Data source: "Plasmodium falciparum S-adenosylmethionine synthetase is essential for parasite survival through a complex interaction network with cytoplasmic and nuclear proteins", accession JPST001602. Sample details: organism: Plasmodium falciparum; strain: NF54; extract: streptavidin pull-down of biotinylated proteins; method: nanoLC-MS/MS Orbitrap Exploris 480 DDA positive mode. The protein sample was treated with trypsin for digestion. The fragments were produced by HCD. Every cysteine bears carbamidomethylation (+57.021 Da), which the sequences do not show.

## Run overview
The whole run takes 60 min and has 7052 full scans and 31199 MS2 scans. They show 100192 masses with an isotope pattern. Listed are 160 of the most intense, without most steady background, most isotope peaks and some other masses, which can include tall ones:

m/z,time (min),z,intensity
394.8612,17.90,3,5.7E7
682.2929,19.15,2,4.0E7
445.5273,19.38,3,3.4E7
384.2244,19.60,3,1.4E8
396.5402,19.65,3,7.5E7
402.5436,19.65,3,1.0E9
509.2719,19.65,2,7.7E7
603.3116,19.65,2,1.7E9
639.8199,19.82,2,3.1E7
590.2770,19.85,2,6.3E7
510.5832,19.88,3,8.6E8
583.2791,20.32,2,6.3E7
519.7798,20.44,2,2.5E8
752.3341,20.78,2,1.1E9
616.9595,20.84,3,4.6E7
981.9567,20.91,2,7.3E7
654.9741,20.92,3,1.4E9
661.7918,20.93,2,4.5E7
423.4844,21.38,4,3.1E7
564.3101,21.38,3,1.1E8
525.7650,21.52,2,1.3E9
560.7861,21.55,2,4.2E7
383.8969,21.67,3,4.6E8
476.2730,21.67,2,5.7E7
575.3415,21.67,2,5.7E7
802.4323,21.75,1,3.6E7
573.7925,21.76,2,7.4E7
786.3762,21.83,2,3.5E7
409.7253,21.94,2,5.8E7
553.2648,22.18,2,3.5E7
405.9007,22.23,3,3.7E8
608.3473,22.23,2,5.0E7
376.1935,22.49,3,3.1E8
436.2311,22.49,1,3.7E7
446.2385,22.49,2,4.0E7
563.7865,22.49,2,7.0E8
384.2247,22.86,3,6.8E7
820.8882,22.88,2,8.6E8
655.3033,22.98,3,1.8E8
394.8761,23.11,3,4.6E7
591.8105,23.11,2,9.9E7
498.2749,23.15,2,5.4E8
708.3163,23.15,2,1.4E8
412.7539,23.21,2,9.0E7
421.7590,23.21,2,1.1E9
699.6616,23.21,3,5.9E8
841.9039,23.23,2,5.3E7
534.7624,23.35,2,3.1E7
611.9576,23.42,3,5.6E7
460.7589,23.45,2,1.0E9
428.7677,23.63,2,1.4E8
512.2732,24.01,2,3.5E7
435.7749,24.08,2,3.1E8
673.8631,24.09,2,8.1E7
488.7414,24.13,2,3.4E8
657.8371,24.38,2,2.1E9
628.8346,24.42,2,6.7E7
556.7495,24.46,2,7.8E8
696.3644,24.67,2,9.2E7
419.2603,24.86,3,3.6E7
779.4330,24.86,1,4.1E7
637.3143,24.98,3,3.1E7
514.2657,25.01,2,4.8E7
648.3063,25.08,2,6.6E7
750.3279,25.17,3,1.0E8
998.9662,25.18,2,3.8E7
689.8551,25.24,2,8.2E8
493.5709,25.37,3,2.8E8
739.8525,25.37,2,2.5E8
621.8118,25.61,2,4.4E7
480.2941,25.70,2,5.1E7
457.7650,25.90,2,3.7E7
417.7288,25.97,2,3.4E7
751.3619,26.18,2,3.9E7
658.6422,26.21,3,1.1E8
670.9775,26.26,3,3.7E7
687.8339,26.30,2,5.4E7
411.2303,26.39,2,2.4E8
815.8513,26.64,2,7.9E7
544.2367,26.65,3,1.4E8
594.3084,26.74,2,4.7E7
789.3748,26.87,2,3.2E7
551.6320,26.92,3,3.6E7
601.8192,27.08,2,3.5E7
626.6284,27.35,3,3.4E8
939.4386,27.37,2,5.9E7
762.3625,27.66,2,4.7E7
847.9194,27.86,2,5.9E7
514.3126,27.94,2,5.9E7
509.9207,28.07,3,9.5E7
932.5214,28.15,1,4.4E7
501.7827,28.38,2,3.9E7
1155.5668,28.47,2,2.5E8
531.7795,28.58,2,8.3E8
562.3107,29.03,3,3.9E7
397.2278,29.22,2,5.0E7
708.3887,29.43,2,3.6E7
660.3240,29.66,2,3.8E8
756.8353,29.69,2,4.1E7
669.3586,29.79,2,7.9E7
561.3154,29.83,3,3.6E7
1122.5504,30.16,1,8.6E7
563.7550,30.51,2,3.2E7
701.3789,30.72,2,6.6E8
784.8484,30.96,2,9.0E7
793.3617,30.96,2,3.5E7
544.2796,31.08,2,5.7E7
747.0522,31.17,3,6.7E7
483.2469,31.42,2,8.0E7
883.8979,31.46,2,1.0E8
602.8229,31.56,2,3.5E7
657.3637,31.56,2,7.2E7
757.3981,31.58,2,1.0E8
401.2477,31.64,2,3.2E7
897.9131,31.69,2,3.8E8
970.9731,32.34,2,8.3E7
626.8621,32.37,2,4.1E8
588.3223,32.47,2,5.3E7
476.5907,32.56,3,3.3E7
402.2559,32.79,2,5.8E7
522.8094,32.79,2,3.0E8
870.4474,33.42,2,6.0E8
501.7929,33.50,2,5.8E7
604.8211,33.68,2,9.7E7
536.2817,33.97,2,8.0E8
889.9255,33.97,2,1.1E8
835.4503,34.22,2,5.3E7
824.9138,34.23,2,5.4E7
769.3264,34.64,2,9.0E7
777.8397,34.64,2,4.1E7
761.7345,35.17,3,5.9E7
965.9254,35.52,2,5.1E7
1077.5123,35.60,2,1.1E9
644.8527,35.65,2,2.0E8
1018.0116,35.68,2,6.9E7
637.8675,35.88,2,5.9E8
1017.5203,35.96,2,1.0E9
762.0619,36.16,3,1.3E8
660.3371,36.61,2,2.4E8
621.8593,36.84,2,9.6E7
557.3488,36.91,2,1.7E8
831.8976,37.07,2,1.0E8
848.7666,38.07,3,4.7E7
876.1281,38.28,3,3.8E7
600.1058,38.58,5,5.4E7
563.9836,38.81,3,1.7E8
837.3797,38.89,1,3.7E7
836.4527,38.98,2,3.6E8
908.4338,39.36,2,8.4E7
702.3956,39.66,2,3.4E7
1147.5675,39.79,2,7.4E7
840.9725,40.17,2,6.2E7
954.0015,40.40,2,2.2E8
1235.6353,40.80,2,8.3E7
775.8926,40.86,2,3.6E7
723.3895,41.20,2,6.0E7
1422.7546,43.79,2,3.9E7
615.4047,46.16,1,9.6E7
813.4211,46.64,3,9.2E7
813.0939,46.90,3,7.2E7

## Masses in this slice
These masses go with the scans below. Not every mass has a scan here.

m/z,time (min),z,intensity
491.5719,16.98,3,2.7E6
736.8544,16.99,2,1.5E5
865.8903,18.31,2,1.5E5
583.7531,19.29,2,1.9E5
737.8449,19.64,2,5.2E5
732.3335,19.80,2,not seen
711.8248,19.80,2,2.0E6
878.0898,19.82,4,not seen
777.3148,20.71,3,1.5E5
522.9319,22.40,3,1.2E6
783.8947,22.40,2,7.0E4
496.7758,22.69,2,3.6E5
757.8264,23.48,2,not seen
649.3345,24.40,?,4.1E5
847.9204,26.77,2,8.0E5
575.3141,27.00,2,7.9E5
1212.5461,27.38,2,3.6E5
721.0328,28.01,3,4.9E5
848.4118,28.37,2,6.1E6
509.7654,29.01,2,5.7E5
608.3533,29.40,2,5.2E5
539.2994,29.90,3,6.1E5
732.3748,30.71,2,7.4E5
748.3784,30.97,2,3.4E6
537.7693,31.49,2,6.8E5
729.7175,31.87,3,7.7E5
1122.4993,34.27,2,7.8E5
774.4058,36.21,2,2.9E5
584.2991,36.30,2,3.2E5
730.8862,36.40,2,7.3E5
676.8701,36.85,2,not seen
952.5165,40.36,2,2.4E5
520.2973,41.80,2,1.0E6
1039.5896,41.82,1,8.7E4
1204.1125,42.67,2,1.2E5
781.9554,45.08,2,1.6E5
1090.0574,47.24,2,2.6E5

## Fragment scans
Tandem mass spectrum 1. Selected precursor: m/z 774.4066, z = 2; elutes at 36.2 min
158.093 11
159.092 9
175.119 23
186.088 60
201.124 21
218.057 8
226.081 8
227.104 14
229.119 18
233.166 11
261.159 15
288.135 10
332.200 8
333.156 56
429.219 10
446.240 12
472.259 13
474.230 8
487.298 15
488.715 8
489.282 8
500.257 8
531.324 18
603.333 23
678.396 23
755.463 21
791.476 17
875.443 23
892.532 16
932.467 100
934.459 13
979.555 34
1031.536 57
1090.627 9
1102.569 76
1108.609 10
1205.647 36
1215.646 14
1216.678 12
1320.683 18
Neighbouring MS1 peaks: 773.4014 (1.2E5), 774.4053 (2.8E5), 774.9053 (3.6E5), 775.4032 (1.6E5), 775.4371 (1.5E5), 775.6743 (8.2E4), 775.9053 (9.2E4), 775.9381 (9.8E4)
Ranked matches:
1. ANFLAVGCLDNVVR 0.99
Peak annotations: 158.09 is a2, 175.12 is y1, 186.09 is b2, 201.12 is int. LD-CO, 229.12 is int. LD, 233.17 is int. FL-CO, 261.16 is int. FL, 332.20 is int. FLA, 333.16 is b3, 429.22 is b4-NH3, 446.24 is b4, 487.30 is y4, 500.26 is b5-NH3, 875.44 is y7, 932.47 is y8, 1031.54 is y9, 1102.57 is y10, 1215.65 is y11

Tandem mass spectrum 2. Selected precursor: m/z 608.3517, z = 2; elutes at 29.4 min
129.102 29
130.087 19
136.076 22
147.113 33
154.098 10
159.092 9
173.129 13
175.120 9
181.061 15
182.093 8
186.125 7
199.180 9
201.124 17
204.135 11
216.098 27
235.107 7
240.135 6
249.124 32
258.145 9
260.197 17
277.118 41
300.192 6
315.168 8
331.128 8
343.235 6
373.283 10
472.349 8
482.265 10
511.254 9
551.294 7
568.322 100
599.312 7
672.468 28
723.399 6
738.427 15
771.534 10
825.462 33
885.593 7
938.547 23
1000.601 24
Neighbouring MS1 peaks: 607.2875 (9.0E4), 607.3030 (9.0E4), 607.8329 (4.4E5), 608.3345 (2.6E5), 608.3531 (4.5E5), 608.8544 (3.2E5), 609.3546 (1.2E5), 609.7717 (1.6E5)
Ranked matches:
1. SQDNVTVVLIK 0.99
Peak annotations: 129.10 is y1-H2O, 130.09 is y1-NH3, 147.11 is y1, 216.10 is b2, 260.20 is y2, 300.19 is int. VTV, 315.17 is int. NVT, 331.13 is b3, 373.28 is y3, 472.35 is y4, 672.47 is y6, 771.53 is y7, 885.59 is y8, 1000.60 is y9

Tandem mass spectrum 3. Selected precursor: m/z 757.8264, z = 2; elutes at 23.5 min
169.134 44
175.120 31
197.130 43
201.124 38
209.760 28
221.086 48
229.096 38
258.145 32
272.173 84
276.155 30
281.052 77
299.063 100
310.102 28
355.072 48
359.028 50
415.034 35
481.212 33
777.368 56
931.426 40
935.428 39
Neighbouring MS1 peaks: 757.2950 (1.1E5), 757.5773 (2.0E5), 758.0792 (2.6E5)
Ranked matches: none found

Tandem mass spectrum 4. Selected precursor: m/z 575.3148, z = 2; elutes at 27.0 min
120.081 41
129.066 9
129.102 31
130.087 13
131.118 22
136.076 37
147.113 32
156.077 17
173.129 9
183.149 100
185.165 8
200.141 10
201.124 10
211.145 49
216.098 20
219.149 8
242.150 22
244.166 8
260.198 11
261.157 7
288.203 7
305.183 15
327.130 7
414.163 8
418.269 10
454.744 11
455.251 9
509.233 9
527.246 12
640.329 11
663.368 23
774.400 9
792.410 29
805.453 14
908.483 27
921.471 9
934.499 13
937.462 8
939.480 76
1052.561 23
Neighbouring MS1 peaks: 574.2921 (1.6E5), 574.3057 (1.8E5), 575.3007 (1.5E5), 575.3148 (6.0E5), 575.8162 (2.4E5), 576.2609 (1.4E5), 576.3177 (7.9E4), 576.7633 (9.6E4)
Ranked matches:
1. PLFESGTLGTK 0.99
Peak annotations: 120.08 is F immonium, 129.10 is y1-H2O, 130.09 is y1-NH3, 147.11 is y1, 183.15 is a2, 211.15 is b2, 305.18 is y3, 418.27 is y4, 663.37 is y7, 774.40 is y8-H2O, 792.41 is y8, 921.47 is y9-H2O, 939.48 is y9, 1052.56 is y10

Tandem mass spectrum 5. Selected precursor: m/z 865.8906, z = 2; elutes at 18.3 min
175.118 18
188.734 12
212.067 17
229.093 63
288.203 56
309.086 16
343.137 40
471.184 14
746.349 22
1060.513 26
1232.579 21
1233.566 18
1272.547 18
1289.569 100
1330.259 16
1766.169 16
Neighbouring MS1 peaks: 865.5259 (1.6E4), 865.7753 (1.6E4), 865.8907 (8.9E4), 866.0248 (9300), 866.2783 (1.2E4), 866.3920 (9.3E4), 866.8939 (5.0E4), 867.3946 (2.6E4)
Ranked matches:
1. NNNVGGDNSINNDDIR 0.90
Peak annotations: 175.12 is y1, 212.07 is b2-NH3, 229.09 is b2, 288.20 is y2, 343.14 is b3, 746.35 is y6, 1060.51 is y9, 1272.55 is y12-NH3, 1289.57 is y12

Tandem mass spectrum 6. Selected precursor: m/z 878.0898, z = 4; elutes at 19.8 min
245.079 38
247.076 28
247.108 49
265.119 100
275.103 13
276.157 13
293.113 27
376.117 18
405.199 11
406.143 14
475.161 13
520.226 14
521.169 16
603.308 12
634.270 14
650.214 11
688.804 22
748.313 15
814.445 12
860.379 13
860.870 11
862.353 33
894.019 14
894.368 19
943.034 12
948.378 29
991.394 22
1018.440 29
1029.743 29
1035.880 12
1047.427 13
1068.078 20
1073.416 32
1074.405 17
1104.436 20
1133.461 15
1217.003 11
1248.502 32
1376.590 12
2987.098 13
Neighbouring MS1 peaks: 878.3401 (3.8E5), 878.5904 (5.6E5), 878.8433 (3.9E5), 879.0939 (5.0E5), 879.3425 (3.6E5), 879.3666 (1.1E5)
Ranked matches: unassigned

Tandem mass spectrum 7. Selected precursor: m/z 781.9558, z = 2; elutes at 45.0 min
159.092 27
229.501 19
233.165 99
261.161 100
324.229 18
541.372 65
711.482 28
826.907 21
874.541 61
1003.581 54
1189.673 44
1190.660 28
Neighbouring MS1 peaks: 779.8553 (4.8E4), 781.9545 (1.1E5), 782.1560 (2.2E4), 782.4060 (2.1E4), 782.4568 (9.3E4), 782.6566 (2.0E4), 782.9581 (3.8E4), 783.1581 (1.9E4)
Ranked matches:
1. IFIWEYGLPVVVK 0.99
Peak annotations: 159.09 is W immonium, 233.17 is a2, 261.16 is b2, 541.37 is y5, 711.48 is y7, 874.54 is y8, 1003.58 is y9, 1189.67 is y10

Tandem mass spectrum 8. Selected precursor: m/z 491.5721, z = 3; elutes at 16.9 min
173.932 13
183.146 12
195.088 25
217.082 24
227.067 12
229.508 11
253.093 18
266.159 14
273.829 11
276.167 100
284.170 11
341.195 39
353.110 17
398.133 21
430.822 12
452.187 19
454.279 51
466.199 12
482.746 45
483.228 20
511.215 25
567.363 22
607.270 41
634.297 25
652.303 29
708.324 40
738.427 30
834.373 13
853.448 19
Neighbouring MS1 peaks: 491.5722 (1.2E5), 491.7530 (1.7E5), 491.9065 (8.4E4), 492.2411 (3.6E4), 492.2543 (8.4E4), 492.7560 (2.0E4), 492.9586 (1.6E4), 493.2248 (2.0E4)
Ranked matches:
1. AQHDVTLTDTDTR 0.90
Peak annotations: 276.17 is y2, 452.19 is b4, 607.27 is y5, 634.30 is b6-H2O, 652.30 is b6, 708.32 is y6

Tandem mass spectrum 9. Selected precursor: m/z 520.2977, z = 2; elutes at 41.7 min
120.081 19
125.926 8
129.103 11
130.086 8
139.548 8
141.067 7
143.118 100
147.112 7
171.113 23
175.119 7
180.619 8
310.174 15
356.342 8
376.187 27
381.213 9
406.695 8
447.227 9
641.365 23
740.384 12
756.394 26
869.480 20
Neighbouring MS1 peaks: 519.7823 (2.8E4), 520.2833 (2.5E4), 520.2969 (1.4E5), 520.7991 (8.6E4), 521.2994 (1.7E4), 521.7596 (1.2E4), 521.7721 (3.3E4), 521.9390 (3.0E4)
Ranked matches:
1. GLLDFLAYK 0.99
Peak annotations: 120.08 is F immonium, 129.10 is y1-H2O, 130.09 is y1-NH3, 143.12 is a2, 147.11 is y1, 171.11 is b2, 310.17 is y2, 376.19 is int. LDF, 381.21 is y3, 641.37 is y5, 756.39 is y6, 869.48 is y7

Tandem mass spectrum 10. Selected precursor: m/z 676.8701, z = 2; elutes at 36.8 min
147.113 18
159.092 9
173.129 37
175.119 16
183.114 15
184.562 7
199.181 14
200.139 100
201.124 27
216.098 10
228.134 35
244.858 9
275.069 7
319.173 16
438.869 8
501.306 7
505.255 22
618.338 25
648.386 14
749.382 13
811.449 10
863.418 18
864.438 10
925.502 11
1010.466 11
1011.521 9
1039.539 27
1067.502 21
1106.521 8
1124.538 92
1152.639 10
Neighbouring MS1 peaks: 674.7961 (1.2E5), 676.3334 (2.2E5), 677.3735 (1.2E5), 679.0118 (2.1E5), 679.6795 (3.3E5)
Ranked matches:
1. SLINNYFNIVR 0.99
Peak annotations: 173.13 is a2, 175.12 is y1, 183.11 is b2-H2O, 201.12 is b2, 501.31 is y4, 648.39 is y5, 811.45 is y6, 925.50 is y7, 1039.54 is y8, 1152.64 is y9
Likely co-fragmented peptide: NLGGFNMLWSGR (2+), giving 228.13 is b2, 319.17 is y3, 505.26 is y4, 618.34 is y5, 749.38 is y6, 863.42 is y7, 1124.54 is y10

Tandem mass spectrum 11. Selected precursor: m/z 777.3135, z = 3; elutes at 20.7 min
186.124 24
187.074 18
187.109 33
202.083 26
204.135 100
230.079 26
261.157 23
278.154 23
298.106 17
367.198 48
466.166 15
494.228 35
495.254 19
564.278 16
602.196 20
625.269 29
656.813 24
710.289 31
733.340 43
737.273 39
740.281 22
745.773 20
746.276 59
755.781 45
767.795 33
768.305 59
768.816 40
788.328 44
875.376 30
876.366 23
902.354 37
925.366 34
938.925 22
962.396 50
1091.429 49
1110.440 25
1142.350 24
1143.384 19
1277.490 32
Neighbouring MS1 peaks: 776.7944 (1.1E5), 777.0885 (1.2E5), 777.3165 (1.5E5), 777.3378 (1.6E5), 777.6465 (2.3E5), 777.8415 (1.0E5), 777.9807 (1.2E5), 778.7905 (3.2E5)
Ranked matches:
1. NDDEHVSQQGEESSYMSEMK 0.99
Peak annotations: 202.08 is a2, 230.08 is b2, 278.15 is y2, 494.23 is y4, 625.27 is y5, 788.33 is y6, 875.38 is y7, 925.37 is b8, 962.40 is y8, 1091.43 is y9, 1110.44 is b10, 1277.49 is y11

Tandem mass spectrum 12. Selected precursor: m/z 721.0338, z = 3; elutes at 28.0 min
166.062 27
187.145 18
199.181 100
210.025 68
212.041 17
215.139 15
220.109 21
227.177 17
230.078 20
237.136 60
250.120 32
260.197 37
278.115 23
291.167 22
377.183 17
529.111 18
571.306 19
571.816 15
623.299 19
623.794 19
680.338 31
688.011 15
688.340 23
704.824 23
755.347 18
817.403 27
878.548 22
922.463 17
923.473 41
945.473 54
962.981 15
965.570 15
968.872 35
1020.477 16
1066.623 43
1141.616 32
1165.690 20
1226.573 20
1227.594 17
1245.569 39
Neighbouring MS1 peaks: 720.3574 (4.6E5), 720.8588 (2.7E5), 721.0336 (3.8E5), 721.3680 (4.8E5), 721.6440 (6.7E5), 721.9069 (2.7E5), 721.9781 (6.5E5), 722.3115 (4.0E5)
Ranked matches:
1. VHNDEKPEAPVENVVEDLK 0.60
2. something else 0.40
Peak annotations: 237.14 is b2, 260.20 is y2, 571.31 is y10^2, 688.01 is y18^3, 688.34 is y18^3 iso1, 962.98 is y17^2, 1020.48 is b9, 1141.62 is y10
Likely co-fragmented peptide: NYVTSPLHASLIK (2+), giving 278.12 is b2, 377.18 is b3, 878.55 is y8, 1066.62 is y10, 1165.69 is y11

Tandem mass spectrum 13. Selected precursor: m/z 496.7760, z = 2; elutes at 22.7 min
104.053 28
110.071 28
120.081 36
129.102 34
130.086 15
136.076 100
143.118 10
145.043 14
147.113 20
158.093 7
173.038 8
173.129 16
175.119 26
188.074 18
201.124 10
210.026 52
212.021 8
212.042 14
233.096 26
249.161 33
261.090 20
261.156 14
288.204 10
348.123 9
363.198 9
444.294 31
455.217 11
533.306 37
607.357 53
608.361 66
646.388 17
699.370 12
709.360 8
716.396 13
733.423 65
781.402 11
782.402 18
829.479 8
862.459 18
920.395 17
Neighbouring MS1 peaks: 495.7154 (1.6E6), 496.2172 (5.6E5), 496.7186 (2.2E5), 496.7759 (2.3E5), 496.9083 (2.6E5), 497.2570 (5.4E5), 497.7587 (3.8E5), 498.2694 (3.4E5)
Ranked matches:
1. YLQDVINK 0.98
Peak annotations: 129.10 is y1-H2O, 130.09 is y1-NH3, 136.08 is Y immonium, 147.11 is y1, 249.16 is a2, 261.16 is y2, 699.37 is y6-NH3, 716.40 is y6, 829.48 is y7
Likely co-fragmented peptide: MESLGITSR (2+), giving 175.12 is y1, 261.09 is b2, 348.12 is b3, 363.20 is y3, 533.31 is y5, 646.39 is y6, 733.42 is y7, 862.46 is y8

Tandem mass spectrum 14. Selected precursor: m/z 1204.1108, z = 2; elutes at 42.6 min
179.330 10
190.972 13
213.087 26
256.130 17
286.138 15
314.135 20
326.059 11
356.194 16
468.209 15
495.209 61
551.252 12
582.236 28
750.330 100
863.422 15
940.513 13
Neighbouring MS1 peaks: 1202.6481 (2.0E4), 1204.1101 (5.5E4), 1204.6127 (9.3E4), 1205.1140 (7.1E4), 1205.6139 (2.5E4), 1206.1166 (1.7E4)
Ranked matches:
1. GIDVQQVSLVINYDLPASPDTY 0.90
Peak annotations: 213.09 is int. PD, 256.13 is int. PAS, 286.14 is b3, 314.14 is int. PDT, 356.19 is int. VQQ, 468.21 is int. PASPD, 495.21 is y4, 582.24 is y5, 750.33 is y7, 863.42 is y8, 940.51 is b9

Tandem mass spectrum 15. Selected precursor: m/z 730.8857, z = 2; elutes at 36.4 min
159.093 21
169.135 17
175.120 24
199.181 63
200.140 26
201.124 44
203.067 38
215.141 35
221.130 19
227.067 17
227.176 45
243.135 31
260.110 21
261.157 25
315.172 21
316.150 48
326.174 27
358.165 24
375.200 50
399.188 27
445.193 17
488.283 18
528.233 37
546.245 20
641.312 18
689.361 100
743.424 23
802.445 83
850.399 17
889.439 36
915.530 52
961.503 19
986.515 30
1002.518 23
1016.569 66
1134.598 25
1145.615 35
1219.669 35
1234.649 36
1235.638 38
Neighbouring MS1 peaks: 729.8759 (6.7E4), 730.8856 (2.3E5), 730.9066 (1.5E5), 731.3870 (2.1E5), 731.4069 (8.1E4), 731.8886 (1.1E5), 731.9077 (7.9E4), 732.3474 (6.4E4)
Ranked matches:
1. SDLETLLSNLNNK 0.99
Peak annotations: 199.18 is int. LL-CO, 201.12 is int. LS, 203.07 is b2, 215.14 is int. TL, 227.18 is int. LL, 243.14 is int. LE, 261.16 is y2, 316.15 is b3, 358.17 is int. DLE, 375.20 is y3, 445.19 is b4, 488.28 is y4, 528.23 is b5-H2O, 546.25 is b5, 641.31 is b6-H2O, 689.36 is y6, 802.45 is y7, 915.53 is y8, 1016.57 is y9, 1145.62 is y10

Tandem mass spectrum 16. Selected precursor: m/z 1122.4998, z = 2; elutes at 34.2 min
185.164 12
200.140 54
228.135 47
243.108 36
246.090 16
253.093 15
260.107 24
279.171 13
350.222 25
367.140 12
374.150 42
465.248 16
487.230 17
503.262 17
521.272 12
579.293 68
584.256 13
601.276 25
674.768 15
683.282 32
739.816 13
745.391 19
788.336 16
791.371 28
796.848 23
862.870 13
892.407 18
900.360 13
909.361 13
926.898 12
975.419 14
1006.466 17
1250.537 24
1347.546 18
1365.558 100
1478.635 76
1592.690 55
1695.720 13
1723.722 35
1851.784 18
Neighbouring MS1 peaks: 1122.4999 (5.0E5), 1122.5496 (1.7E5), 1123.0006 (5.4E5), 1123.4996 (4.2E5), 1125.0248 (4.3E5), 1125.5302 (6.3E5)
Ranked matches:
1. IVHDNPDTNDEDINMQNLF 0.99
Peak annotations: 185.16 is a2, 200.14 is int. IN-CO, 228.14 is int. IN, 243.11 is int. QN, 246.09 is int. NM, 253.09 is int. HD, 260.11 is int. MQ, 279.17 is y2, 350.22 is b3, 367.14 is int. HDN, 374.15 is int. NMQ, 465.25 is b4, 503.26 is y4-H2O, 521.27 is y4, 579.29 is b5, 674.77 is b12-NH3^2, 683.28 is b12^2, 739.82 is b13^2, 788.34 is b14-NH3^2, 791.37 is b7, 796.85 is b14^2, 892.41 is b8, 1006.47 is b9, 1250.54 is b11, 1347.55 is b12-H2O, 1365.56 is b12, 1478.64 is b13, 1592.69 is b14, 1723.72 is b15, 1851.78 is b16

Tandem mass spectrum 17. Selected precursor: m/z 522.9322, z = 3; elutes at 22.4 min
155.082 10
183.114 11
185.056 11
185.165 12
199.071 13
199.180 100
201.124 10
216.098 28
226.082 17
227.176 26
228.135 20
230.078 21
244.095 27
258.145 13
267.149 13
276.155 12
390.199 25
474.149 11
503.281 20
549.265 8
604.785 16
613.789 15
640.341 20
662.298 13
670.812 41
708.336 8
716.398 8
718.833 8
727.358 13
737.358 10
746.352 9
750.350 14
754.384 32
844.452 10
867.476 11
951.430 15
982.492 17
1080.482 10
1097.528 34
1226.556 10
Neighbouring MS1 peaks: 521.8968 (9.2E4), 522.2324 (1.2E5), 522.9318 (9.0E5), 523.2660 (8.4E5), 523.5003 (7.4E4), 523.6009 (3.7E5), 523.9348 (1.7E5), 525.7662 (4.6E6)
Ranked matches:
1. ILNEDDINHLNEK 0.99
Peak annotations: 199.18 is a2, 216.10 is int. NE-CO, 226.08 is int. NE-H2O, 227.18 is b2, 228.14 is int. LN, 244.10 is int. NE, 258.15 is y2-H2O, 276.16 is y2, 390.20 is y3, 474.15 is int. NEDD, 503.28 is y4, 549.27 is y9^2, 604.79 is y10-H2O^2, 613.79 is y10^2, 640.34 is y5, 662.30 is y11-NH3^2, 670.81 is y11^2, 718.83 is y12-NH3^2, 727.36 is y12^2, 737.36 is y6-NH3, 754.38 is y6, 867.48 is y7, 982.49 is y8, 1080.48 is y9-NH3, 1097.53 is y9, 1226.56 is y10

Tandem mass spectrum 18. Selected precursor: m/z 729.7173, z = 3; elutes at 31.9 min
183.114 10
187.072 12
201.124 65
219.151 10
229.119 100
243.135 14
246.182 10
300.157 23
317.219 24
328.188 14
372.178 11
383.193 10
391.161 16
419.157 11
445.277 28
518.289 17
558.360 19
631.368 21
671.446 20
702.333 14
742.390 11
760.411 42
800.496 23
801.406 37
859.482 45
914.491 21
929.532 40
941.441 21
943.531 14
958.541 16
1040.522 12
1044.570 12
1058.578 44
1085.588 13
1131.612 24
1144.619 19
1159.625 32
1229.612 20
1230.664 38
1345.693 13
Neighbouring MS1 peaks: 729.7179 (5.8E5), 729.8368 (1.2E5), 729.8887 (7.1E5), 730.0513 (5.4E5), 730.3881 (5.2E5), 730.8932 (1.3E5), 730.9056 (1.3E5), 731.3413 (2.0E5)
Ranked matches:
1. VKEESEVIEGEVVEIEIEK 0.99
Peak annotations: 300.16 is int. IEG, 328.19 is int. EVV, 372.18 is int. EIE, 518.29 is y4, 631.37 is y5, 702.33 is b6, 742.39 is y6-H2O, 760.41 is y6, 801.41 is b7, 859.48 is y7, 914.49 is b8, 958.54 is y8, 1144.62 is y10, 1229.61 is b11

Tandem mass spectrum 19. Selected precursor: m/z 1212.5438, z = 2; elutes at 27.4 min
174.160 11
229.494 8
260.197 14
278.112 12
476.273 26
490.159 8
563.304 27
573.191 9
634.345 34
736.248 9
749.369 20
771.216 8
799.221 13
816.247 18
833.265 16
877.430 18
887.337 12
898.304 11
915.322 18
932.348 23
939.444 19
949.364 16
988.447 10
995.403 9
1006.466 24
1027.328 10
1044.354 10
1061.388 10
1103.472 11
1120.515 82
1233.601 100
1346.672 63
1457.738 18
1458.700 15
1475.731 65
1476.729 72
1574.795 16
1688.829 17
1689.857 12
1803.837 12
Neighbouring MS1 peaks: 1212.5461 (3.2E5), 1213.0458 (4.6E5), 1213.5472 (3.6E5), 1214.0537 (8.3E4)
Ranked matches:
1. YNDNNDNVEILNEQDASSELK 0.99
Peak annotations: 260.20 is y2, 278.11 is b2, 476.27 is y4, 490.16 is b4-NH3, 563.30 is y5, 634.35 is y6, 736.25 is b6, 749.37 is y7, 833.27 is b7-NH3, 877.43 is y8, 932.35 is b8-NH3, 949.36 is b8, 988.45 is y9-H2O, 1006.47 is y9, 1061.39 is b9-NH3, 1103.47 is y10-NH3, 1120.52 is y10, 1233.60 is y11, 1346.67 is y12, 1457.74 is y13-H2O, 1458.70 is y13-NH3, 1475.73 is y13, 1476.73 is y13 iso1, 1574.80 is y14, 1688.83 is y15, 1803.84 is y16

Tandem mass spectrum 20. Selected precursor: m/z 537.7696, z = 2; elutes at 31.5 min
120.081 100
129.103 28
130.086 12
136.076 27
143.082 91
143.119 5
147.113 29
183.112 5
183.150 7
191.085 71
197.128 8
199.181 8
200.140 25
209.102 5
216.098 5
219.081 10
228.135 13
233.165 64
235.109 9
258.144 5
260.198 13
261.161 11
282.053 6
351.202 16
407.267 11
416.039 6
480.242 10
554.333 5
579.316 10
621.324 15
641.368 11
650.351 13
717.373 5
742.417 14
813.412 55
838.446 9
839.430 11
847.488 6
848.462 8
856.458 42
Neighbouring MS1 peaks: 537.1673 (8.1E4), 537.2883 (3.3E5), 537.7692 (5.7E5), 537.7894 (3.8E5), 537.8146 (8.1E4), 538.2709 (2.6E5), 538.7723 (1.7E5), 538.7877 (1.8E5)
Ranked matches:
1. SMNTSFFLK 0.99
Peak annotations: 120.08 is F immonium, 129.10 is y1-H2O, 130.09 is y1-NH3, 147.11 is y1, 191.09 is a2, 216.10 is int. NT, 219.08 is b2, 233.17 is int. FL-CO, 235.11 is int. SF, 260.20 is y2, 261.16 is int. FL, 407.27 is y3, 554.33 is y4, 641.37 is y5, 742.42 is y6, 838.45 is y7-H2O, 839.43 is y7-NH3, 856.46 is y7

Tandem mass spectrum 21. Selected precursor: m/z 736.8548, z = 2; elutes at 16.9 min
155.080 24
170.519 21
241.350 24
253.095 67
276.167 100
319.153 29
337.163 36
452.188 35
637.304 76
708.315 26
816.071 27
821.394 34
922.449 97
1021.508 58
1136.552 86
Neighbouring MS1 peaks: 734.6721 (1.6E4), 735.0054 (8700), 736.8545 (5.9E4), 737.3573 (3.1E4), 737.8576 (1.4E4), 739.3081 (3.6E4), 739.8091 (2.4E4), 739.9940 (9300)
Same neutral mass as scan 8, at another charge and at about the same time. The peaks in common include that scan's b4, y2 and y6.
Ranked matches:
1. AQHDVTLTDTDTR 0.99
Peak annotations: 253.10 is int. HD, 276.17 is y2, 319.15 is b3-H2O, 337.16 is b3, 452.19 is b4, 637.30 is y11^2, 708.32 is y6, 821.39 is y7, 922.45 is y8, 1021.51 is y9, 1136.55 is y10

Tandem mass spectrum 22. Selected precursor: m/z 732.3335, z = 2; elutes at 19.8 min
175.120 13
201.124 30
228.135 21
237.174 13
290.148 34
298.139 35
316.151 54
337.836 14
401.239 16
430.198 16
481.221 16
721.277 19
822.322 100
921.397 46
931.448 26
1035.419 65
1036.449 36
Ranked matches:
1. ISDINVTSNDDDR 0.99
Peak annotations: 175.12 is y1, 201.12 is b2, 228.14 is int. IN, 290.15 is y2, 298.14 is b3-H2O, 316.15 is b3, 721.28 is y6, 822.32 is y7, 921.40 is y8, 1035.42 is y9

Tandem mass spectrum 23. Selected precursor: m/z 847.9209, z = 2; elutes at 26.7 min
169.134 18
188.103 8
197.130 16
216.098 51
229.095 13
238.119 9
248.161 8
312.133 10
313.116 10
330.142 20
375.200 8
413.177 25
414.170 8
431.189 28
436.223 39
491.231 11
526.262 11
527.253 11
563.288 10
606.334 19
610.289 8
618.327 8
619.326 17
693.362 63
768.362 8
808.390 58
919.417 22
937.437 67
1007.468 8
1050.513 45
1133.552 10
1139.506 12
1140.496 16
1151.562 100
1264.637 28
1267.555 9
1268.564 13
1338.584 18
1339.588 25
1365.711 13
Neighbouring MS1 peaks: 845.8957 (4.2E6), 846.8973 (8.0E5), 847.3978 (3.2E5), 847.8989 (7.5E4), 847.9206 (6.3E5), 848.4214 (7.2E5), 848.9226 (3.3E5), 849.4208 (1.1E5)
Ranked matches:
1. TNNTLTIEDSGIGMTK 0.99
Peak annotations: 188.10 is a2, 216.10 is b2, 229.10 is int. NN, 248.16 is y2, 312.13 is b3-H2O, 313.12 is b3-NH3, 330.14 is b3, 413.18 is b4-H2O, 431.19 is b4, 436.22 is y4, 526.26 is b5-H2O, 527.25 is b5-NH3, 606.33 is y6, 693.36 is y7, 808.39 is y8, 919.42 is y9-H2O, 937.44 is y9, 1050.51 is y10, 1133.55 is y11-H2O, 1151.56 is y11, 1264.64 is y12, 1365.71 is y13

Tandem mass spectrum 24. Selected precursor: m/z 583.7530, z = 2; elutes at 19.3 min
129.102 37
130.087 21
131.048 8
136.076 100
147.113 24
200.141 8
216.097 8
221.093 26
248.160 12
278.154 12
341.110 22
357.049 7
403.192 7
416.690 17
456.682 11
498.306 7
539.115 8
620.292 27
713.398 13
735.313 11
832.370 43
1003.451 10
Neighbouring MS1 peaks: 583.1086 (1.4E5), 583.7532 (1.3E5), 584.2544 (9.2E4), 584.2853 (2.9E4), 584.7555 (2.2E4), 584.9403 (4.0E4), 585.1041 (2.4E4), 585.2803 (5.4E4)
Ranked matches:
1. YGNPDGPGMMK 0.99
Peak annotations: 129.10 is y1-H2O, 130.09 is y1-NH3, 136.08 is Y immonium, 147.11 is y1, 221.09 is b2, 278.15 is y2, 416.69 is y8^2, 620.29 is y6, 735.31 is y7, 832.37 is y8

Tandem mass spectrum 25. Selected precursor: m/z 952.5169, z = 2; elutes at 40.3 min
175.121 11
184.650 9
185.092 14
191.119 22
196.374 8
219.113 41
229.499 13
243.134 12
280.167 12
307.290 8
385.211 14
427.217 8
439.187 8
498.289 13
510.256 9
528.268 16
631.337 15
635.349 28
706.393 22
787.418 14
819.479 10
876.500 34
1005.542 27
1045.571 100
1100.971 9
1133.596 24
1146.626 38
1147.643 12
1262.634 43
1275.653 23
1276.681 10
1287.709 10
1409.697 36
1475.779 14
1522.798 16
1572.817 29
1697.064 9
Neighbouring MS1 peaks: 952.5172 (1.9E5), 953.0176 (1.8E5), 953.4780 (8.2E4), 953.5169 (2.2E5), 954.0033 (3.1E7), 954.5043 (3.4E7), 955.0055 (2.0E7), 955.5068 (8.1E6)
Ranked matches:
1. AFLPSIETPGFIQENLK 0.90
Peak annotations: 191.12 is a2, 219.11 is b2, 427.22 is int. PSIE, 528.27 is int. PSIET, 631.34 is y5, 1045.57 is y9, 1146.63 is y10, 1275.65 is y11, 1475.78 is y13, 1572.82 is y14

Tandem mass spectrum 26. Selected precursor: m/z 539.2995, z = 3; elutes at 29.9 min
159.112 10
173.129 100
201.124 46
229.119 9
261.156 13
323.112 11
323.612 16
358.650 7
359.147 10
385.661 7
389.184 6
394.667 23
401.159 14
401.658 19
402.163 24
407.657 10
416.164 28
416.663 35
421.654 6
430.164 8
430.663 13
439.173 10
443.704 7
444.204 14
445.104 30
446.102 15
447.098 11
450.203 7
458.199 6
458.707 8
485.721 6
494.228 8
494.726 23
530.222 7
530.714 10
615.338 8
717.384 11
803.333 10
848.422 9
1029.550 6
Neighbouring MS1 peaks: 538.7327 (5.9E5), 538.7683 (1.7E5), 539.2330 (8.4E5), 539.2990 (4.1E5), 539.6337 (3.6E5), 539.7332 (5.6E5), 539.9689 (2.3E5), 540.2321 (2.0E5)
Ranked matches:
1. LSSVSLFNHGSIINK 0.90
Peak annotations: 173.13 is a2, 201.12 is b2, 261.16 is y2, 615.34 is y11^2, 1029.55 is y9

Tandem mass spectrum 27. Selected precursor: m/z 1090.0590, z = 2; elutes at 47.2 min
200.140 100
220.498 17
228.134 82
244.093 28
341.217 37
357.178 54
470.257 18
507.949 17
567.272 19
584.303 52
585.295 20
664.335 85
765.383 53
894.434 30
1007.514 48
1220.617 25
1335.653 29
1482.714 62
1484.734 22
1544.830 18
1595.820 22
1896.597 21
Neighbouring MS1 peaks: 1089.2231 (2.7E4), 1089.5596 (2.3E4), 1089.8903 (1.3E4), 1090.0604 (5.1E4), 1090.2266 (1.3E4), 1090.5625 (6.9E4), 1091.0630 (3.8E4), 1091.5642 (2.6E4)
Ranked matches:
1. NIINEIFDNVLETPTTSMK 0.99
Peak annotations: 200.14 is a2, 228.13 is b2, 244.09 is int. NE, 341.22 is b3, 357.18 is int. INE, 567.27 is y5, 584.30 is b5, 664.34 is y6, 765.38 is y7, 894.43 is y8, 1007.51 is y9, 1220.62 is y11, 1335.65 is y12, 1482.71 is y13, 1595.82 is y14

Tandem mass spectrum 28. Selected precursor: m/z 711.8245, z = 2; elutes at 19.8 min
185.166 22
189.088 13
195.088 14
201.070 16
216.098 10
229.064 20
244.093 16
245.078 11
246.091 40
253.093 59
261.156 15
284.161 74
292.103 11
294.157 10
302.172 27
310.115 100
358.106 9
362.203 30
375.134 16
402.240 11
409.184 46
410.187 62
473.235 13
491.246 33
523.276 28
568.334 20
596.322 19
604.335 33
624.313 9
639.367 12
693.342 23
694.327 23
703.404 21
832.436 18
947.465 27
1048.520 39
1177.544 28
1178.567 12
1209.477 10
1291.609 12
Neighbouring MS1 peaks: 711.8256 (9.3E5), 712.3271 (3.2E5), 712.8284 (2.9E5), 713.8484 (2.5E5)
Ranked matches:
1. MNETDEVIETNK 0.99
Peak annotations: 229.06 is b2-NH3, 246.09 is b2, 261.16 is y2, 358.11 is b3-NH3, 362.20 is y3, 375.13 is b3, 473.24 is y4-H2O, 491.25 is y4, 604.34 is y5, 703.40 is y6, 832.44 is y7, 947.47 is y8, 1048.52 is y9, 1177.54 is y10, 1291.61 is y11

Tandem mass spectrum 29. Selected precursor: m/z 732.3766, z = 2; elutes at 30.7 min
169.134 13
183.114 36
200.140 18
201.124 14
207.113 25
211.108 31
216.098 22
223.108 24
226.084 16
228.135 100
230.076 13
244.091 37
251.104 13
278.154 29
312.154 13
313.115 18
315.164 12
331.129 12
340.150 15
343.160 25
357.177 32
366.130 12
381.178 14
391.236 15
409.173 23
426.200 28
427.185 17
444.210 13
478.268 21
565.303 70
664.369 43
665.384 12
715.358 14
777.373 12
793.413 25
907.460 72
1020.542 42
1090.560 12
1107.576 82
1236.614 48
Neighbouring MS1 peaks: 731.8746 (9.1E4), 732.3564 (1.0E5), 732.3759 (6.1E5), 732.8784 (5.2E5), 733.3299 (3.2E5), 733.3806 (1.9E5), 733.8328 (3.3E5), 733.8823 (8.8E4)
Ranked matches:
1. LNESLNEVSSIMK 0.99
Peak annotations: 183.11 is int. SL-H2O, 200.14 is a2, 201.12 is int. SL, 211.11 is b2-NH3, 228.14 is b2, 278.15 is y2, 315.16 is int. SLN, 340.15 is b3-NH3, 343.16 is int. NEV, 357.18 is b3, 391.24 is y3, 426.20 is b4-H2O, 427.19 is b4-NH3, 444.21 is b4, 478.27 is y4, 565.30 is y5, 664.37 is y6, 793.41 is y7, 907.46 is y8, 1020.54 is y9, 1107.58 is y10, 1236.61 is y11

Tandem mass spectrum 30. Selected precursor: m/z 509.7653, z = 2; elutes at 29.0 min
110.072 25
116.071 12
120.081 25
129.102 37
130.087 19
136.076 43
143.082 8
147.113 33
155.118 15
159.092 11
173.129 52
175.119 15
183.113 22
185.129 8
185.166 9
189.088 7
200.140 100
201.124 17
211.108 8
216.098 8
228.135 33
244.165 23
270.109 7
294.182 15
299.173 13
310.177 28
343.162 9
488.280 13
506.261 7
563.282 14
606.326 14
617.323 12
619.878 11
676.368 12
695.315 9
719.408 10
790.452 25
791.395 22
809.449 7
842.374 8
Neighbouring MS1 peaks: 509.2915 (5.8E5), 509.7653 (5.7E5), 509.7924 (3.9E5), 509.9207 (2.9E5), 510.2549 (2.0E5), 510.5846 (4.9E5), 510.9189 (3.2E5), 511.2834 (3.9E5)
Ranked matches:
1. NLDLGPDFK 0.99
Peak annotations: 120.08 is F immonium, 129.10 is y1-H2O, 130.09 is y1-NH3, 147.11 is y1, 200.14 is a2, 211.11 is b2-NH3, 228.14 is b2, 270.11 is int. GPD, 294.18 is y2, 343.16 is b3, 506.26 is y4, 563.28 is y5, 676.37 is y6, 791.40 is y7
Likely co-fragmented peptide: NLALSFQPK (2+), giving 244.17 is y2, 299.17 is b3, 606.33 is y5, 719.41 is y6, 790.45 is y7

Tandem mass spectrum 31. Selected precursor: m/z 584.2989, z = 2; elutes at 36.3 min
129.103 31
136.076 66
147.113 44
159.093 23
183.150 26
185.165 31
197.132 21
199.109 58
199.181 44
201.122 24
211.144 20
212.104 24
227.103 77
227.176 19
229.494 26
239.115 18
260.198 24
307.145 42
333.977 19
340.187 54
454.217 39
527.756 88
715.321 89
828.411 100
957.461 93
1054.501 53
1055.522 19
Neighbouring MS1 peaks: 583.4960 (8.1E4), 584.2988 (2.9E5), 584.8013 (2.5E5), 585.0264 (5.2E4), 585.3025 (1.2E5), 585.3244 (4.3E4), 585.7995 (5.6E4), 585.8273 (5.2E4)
Ranked matches:
1. LPELFNFCK 0.99
Peak annotations: 129.10 is y1-H2O, 147.11 is y1, 183.15 is a2, 199.11 is int. PE-CO, 211.14 is b2, 227.10 is int. PE, 307.15 is y2, 340.19 is b3, 454.22 is y3, 527.76 is y8^2, 715.32 is y5, 828.41 is y6, 957.46 is y7, 1054.50 is y8

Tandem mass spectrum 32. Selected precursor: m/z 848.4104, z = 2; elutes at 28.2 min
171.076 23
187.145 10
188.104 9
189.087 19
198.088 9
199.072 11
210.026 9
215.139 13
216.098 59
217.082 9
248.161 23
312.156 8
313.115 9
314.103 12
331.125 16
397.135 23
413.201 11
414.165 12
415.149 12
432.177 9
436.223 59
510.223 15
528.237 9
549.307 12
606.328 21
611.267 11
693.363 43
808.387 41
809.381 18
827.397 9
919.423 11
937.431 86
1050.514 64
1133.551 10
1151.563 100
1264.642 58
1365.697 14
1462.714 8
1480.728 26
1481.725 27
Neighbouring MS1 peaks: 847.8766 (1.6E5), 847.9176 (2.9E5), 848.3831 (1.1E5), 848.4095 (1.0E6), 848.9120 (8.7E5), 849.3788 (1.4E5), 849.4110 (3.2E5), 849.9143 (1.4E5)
Compared with scan 23, this peptide measures about 0.98 Da heavier. Recurring here: scan 23's y6, y7, y8, y9, y10, y11, y12 and y13. Shifted by that mass: scan 23's b3 to 331.13, b4 to 432.18.
Ranked matches:
1. TNN[Deamidated]TLTIEDSGIGMTK 0.98
Peak annotations: 187.15 is int. TL-CO, 188.10 is a2, 189.09 is int. N[Deamidated]T-CO, 198.09 is b2-H2O, 199.07 is b2-NH3, 215.14 is int. TL, 216.10 is b2, 217.08 is int. N[Deamidated]T, 248.16 is y2, 313.12 is b3-H2O, 331.13 is b3, 414.17 is b4-H2O, 415.15 is b4-NH3, 432.18 is b4, 436.22 is y4, 549.31 is y5, 606.33 is y6, 693.36 is y7, 808.39 is y8, 919.42 is y9-H2O, 937.43 is y9, 1050.51 is y10, 1133.55 is y11-H2O, 1151.56 is y11, 1264.64 is y12, 1365.70 is y13, 1462.71 is y14-H2O, 1480.73 is y14, 1481.73 is y14 iso1

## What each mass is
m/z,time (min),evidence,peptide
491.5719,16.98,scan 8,AQHDVTLTDTDTR
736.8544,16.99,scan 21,AQHDVTLTDTDTR
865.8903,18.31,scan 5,NNNVGGDNSINNDDIR
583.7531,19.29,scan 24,YGNPDGPGMMK
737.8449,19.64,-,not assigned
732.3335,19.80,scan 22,ISDINVTSNDDDR
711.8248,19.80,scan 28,MNETDEVIETNK
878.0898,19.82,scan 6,not assigned
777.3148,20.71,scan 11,NDDEHVSQQGEESSYMSEMK
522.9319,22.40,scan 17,ILNEDDINHLNEK
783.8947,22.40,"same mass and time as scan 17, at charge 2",ILNEDDINHLNEK
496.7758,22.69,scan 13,YLQDVINK
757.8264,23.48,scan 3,not assigned
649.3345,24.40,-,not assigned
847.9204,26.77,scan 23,TNNTLTIEDSGIGMTK
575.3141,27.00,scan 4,PLFESGTLGTK
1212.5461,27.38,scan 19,YNDNNDNVEILNEQDASSELK
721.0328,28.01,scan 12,VHNDEKPEAPVENVVEDLK (uncertain)
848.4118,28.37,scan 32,TNN[Deamidated]TLTIEDSGIGMTK
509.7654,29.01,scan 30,NLDLGPDFK
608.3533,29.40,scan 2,SQDNVTVVLIK
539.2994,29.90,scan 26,LSSVSLFNHGSIINK
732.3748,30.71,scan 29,LNESLNEVSSIMK
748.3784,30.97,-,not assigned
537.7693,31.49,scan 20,SMNTSFFLK
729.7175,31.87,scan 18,VKEESEVIEGEVVEIEIEK
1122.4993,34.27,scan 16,IVHDNPDTNDEDINMQNLF
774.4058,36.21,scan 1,ANFLAVGCLDNVVR
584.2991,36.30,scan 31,LPELFNFCK
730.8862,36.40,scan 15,SDLETLLSNLNNK
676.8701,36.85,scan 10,SLINNYFNIVR
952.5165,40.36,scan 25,AFLPSIETPGFIQENLK
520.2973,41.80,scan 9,GLLDFLAYK
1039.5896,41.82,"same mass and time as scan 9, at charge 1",GLLDFLAYK
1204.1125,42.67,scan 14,GIDVQQVSLVINYDLPASPDTY
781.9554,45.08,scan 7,IFIWEYGLPVVVK
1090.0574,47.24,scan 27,NIINEIFDNVLETPTTSMK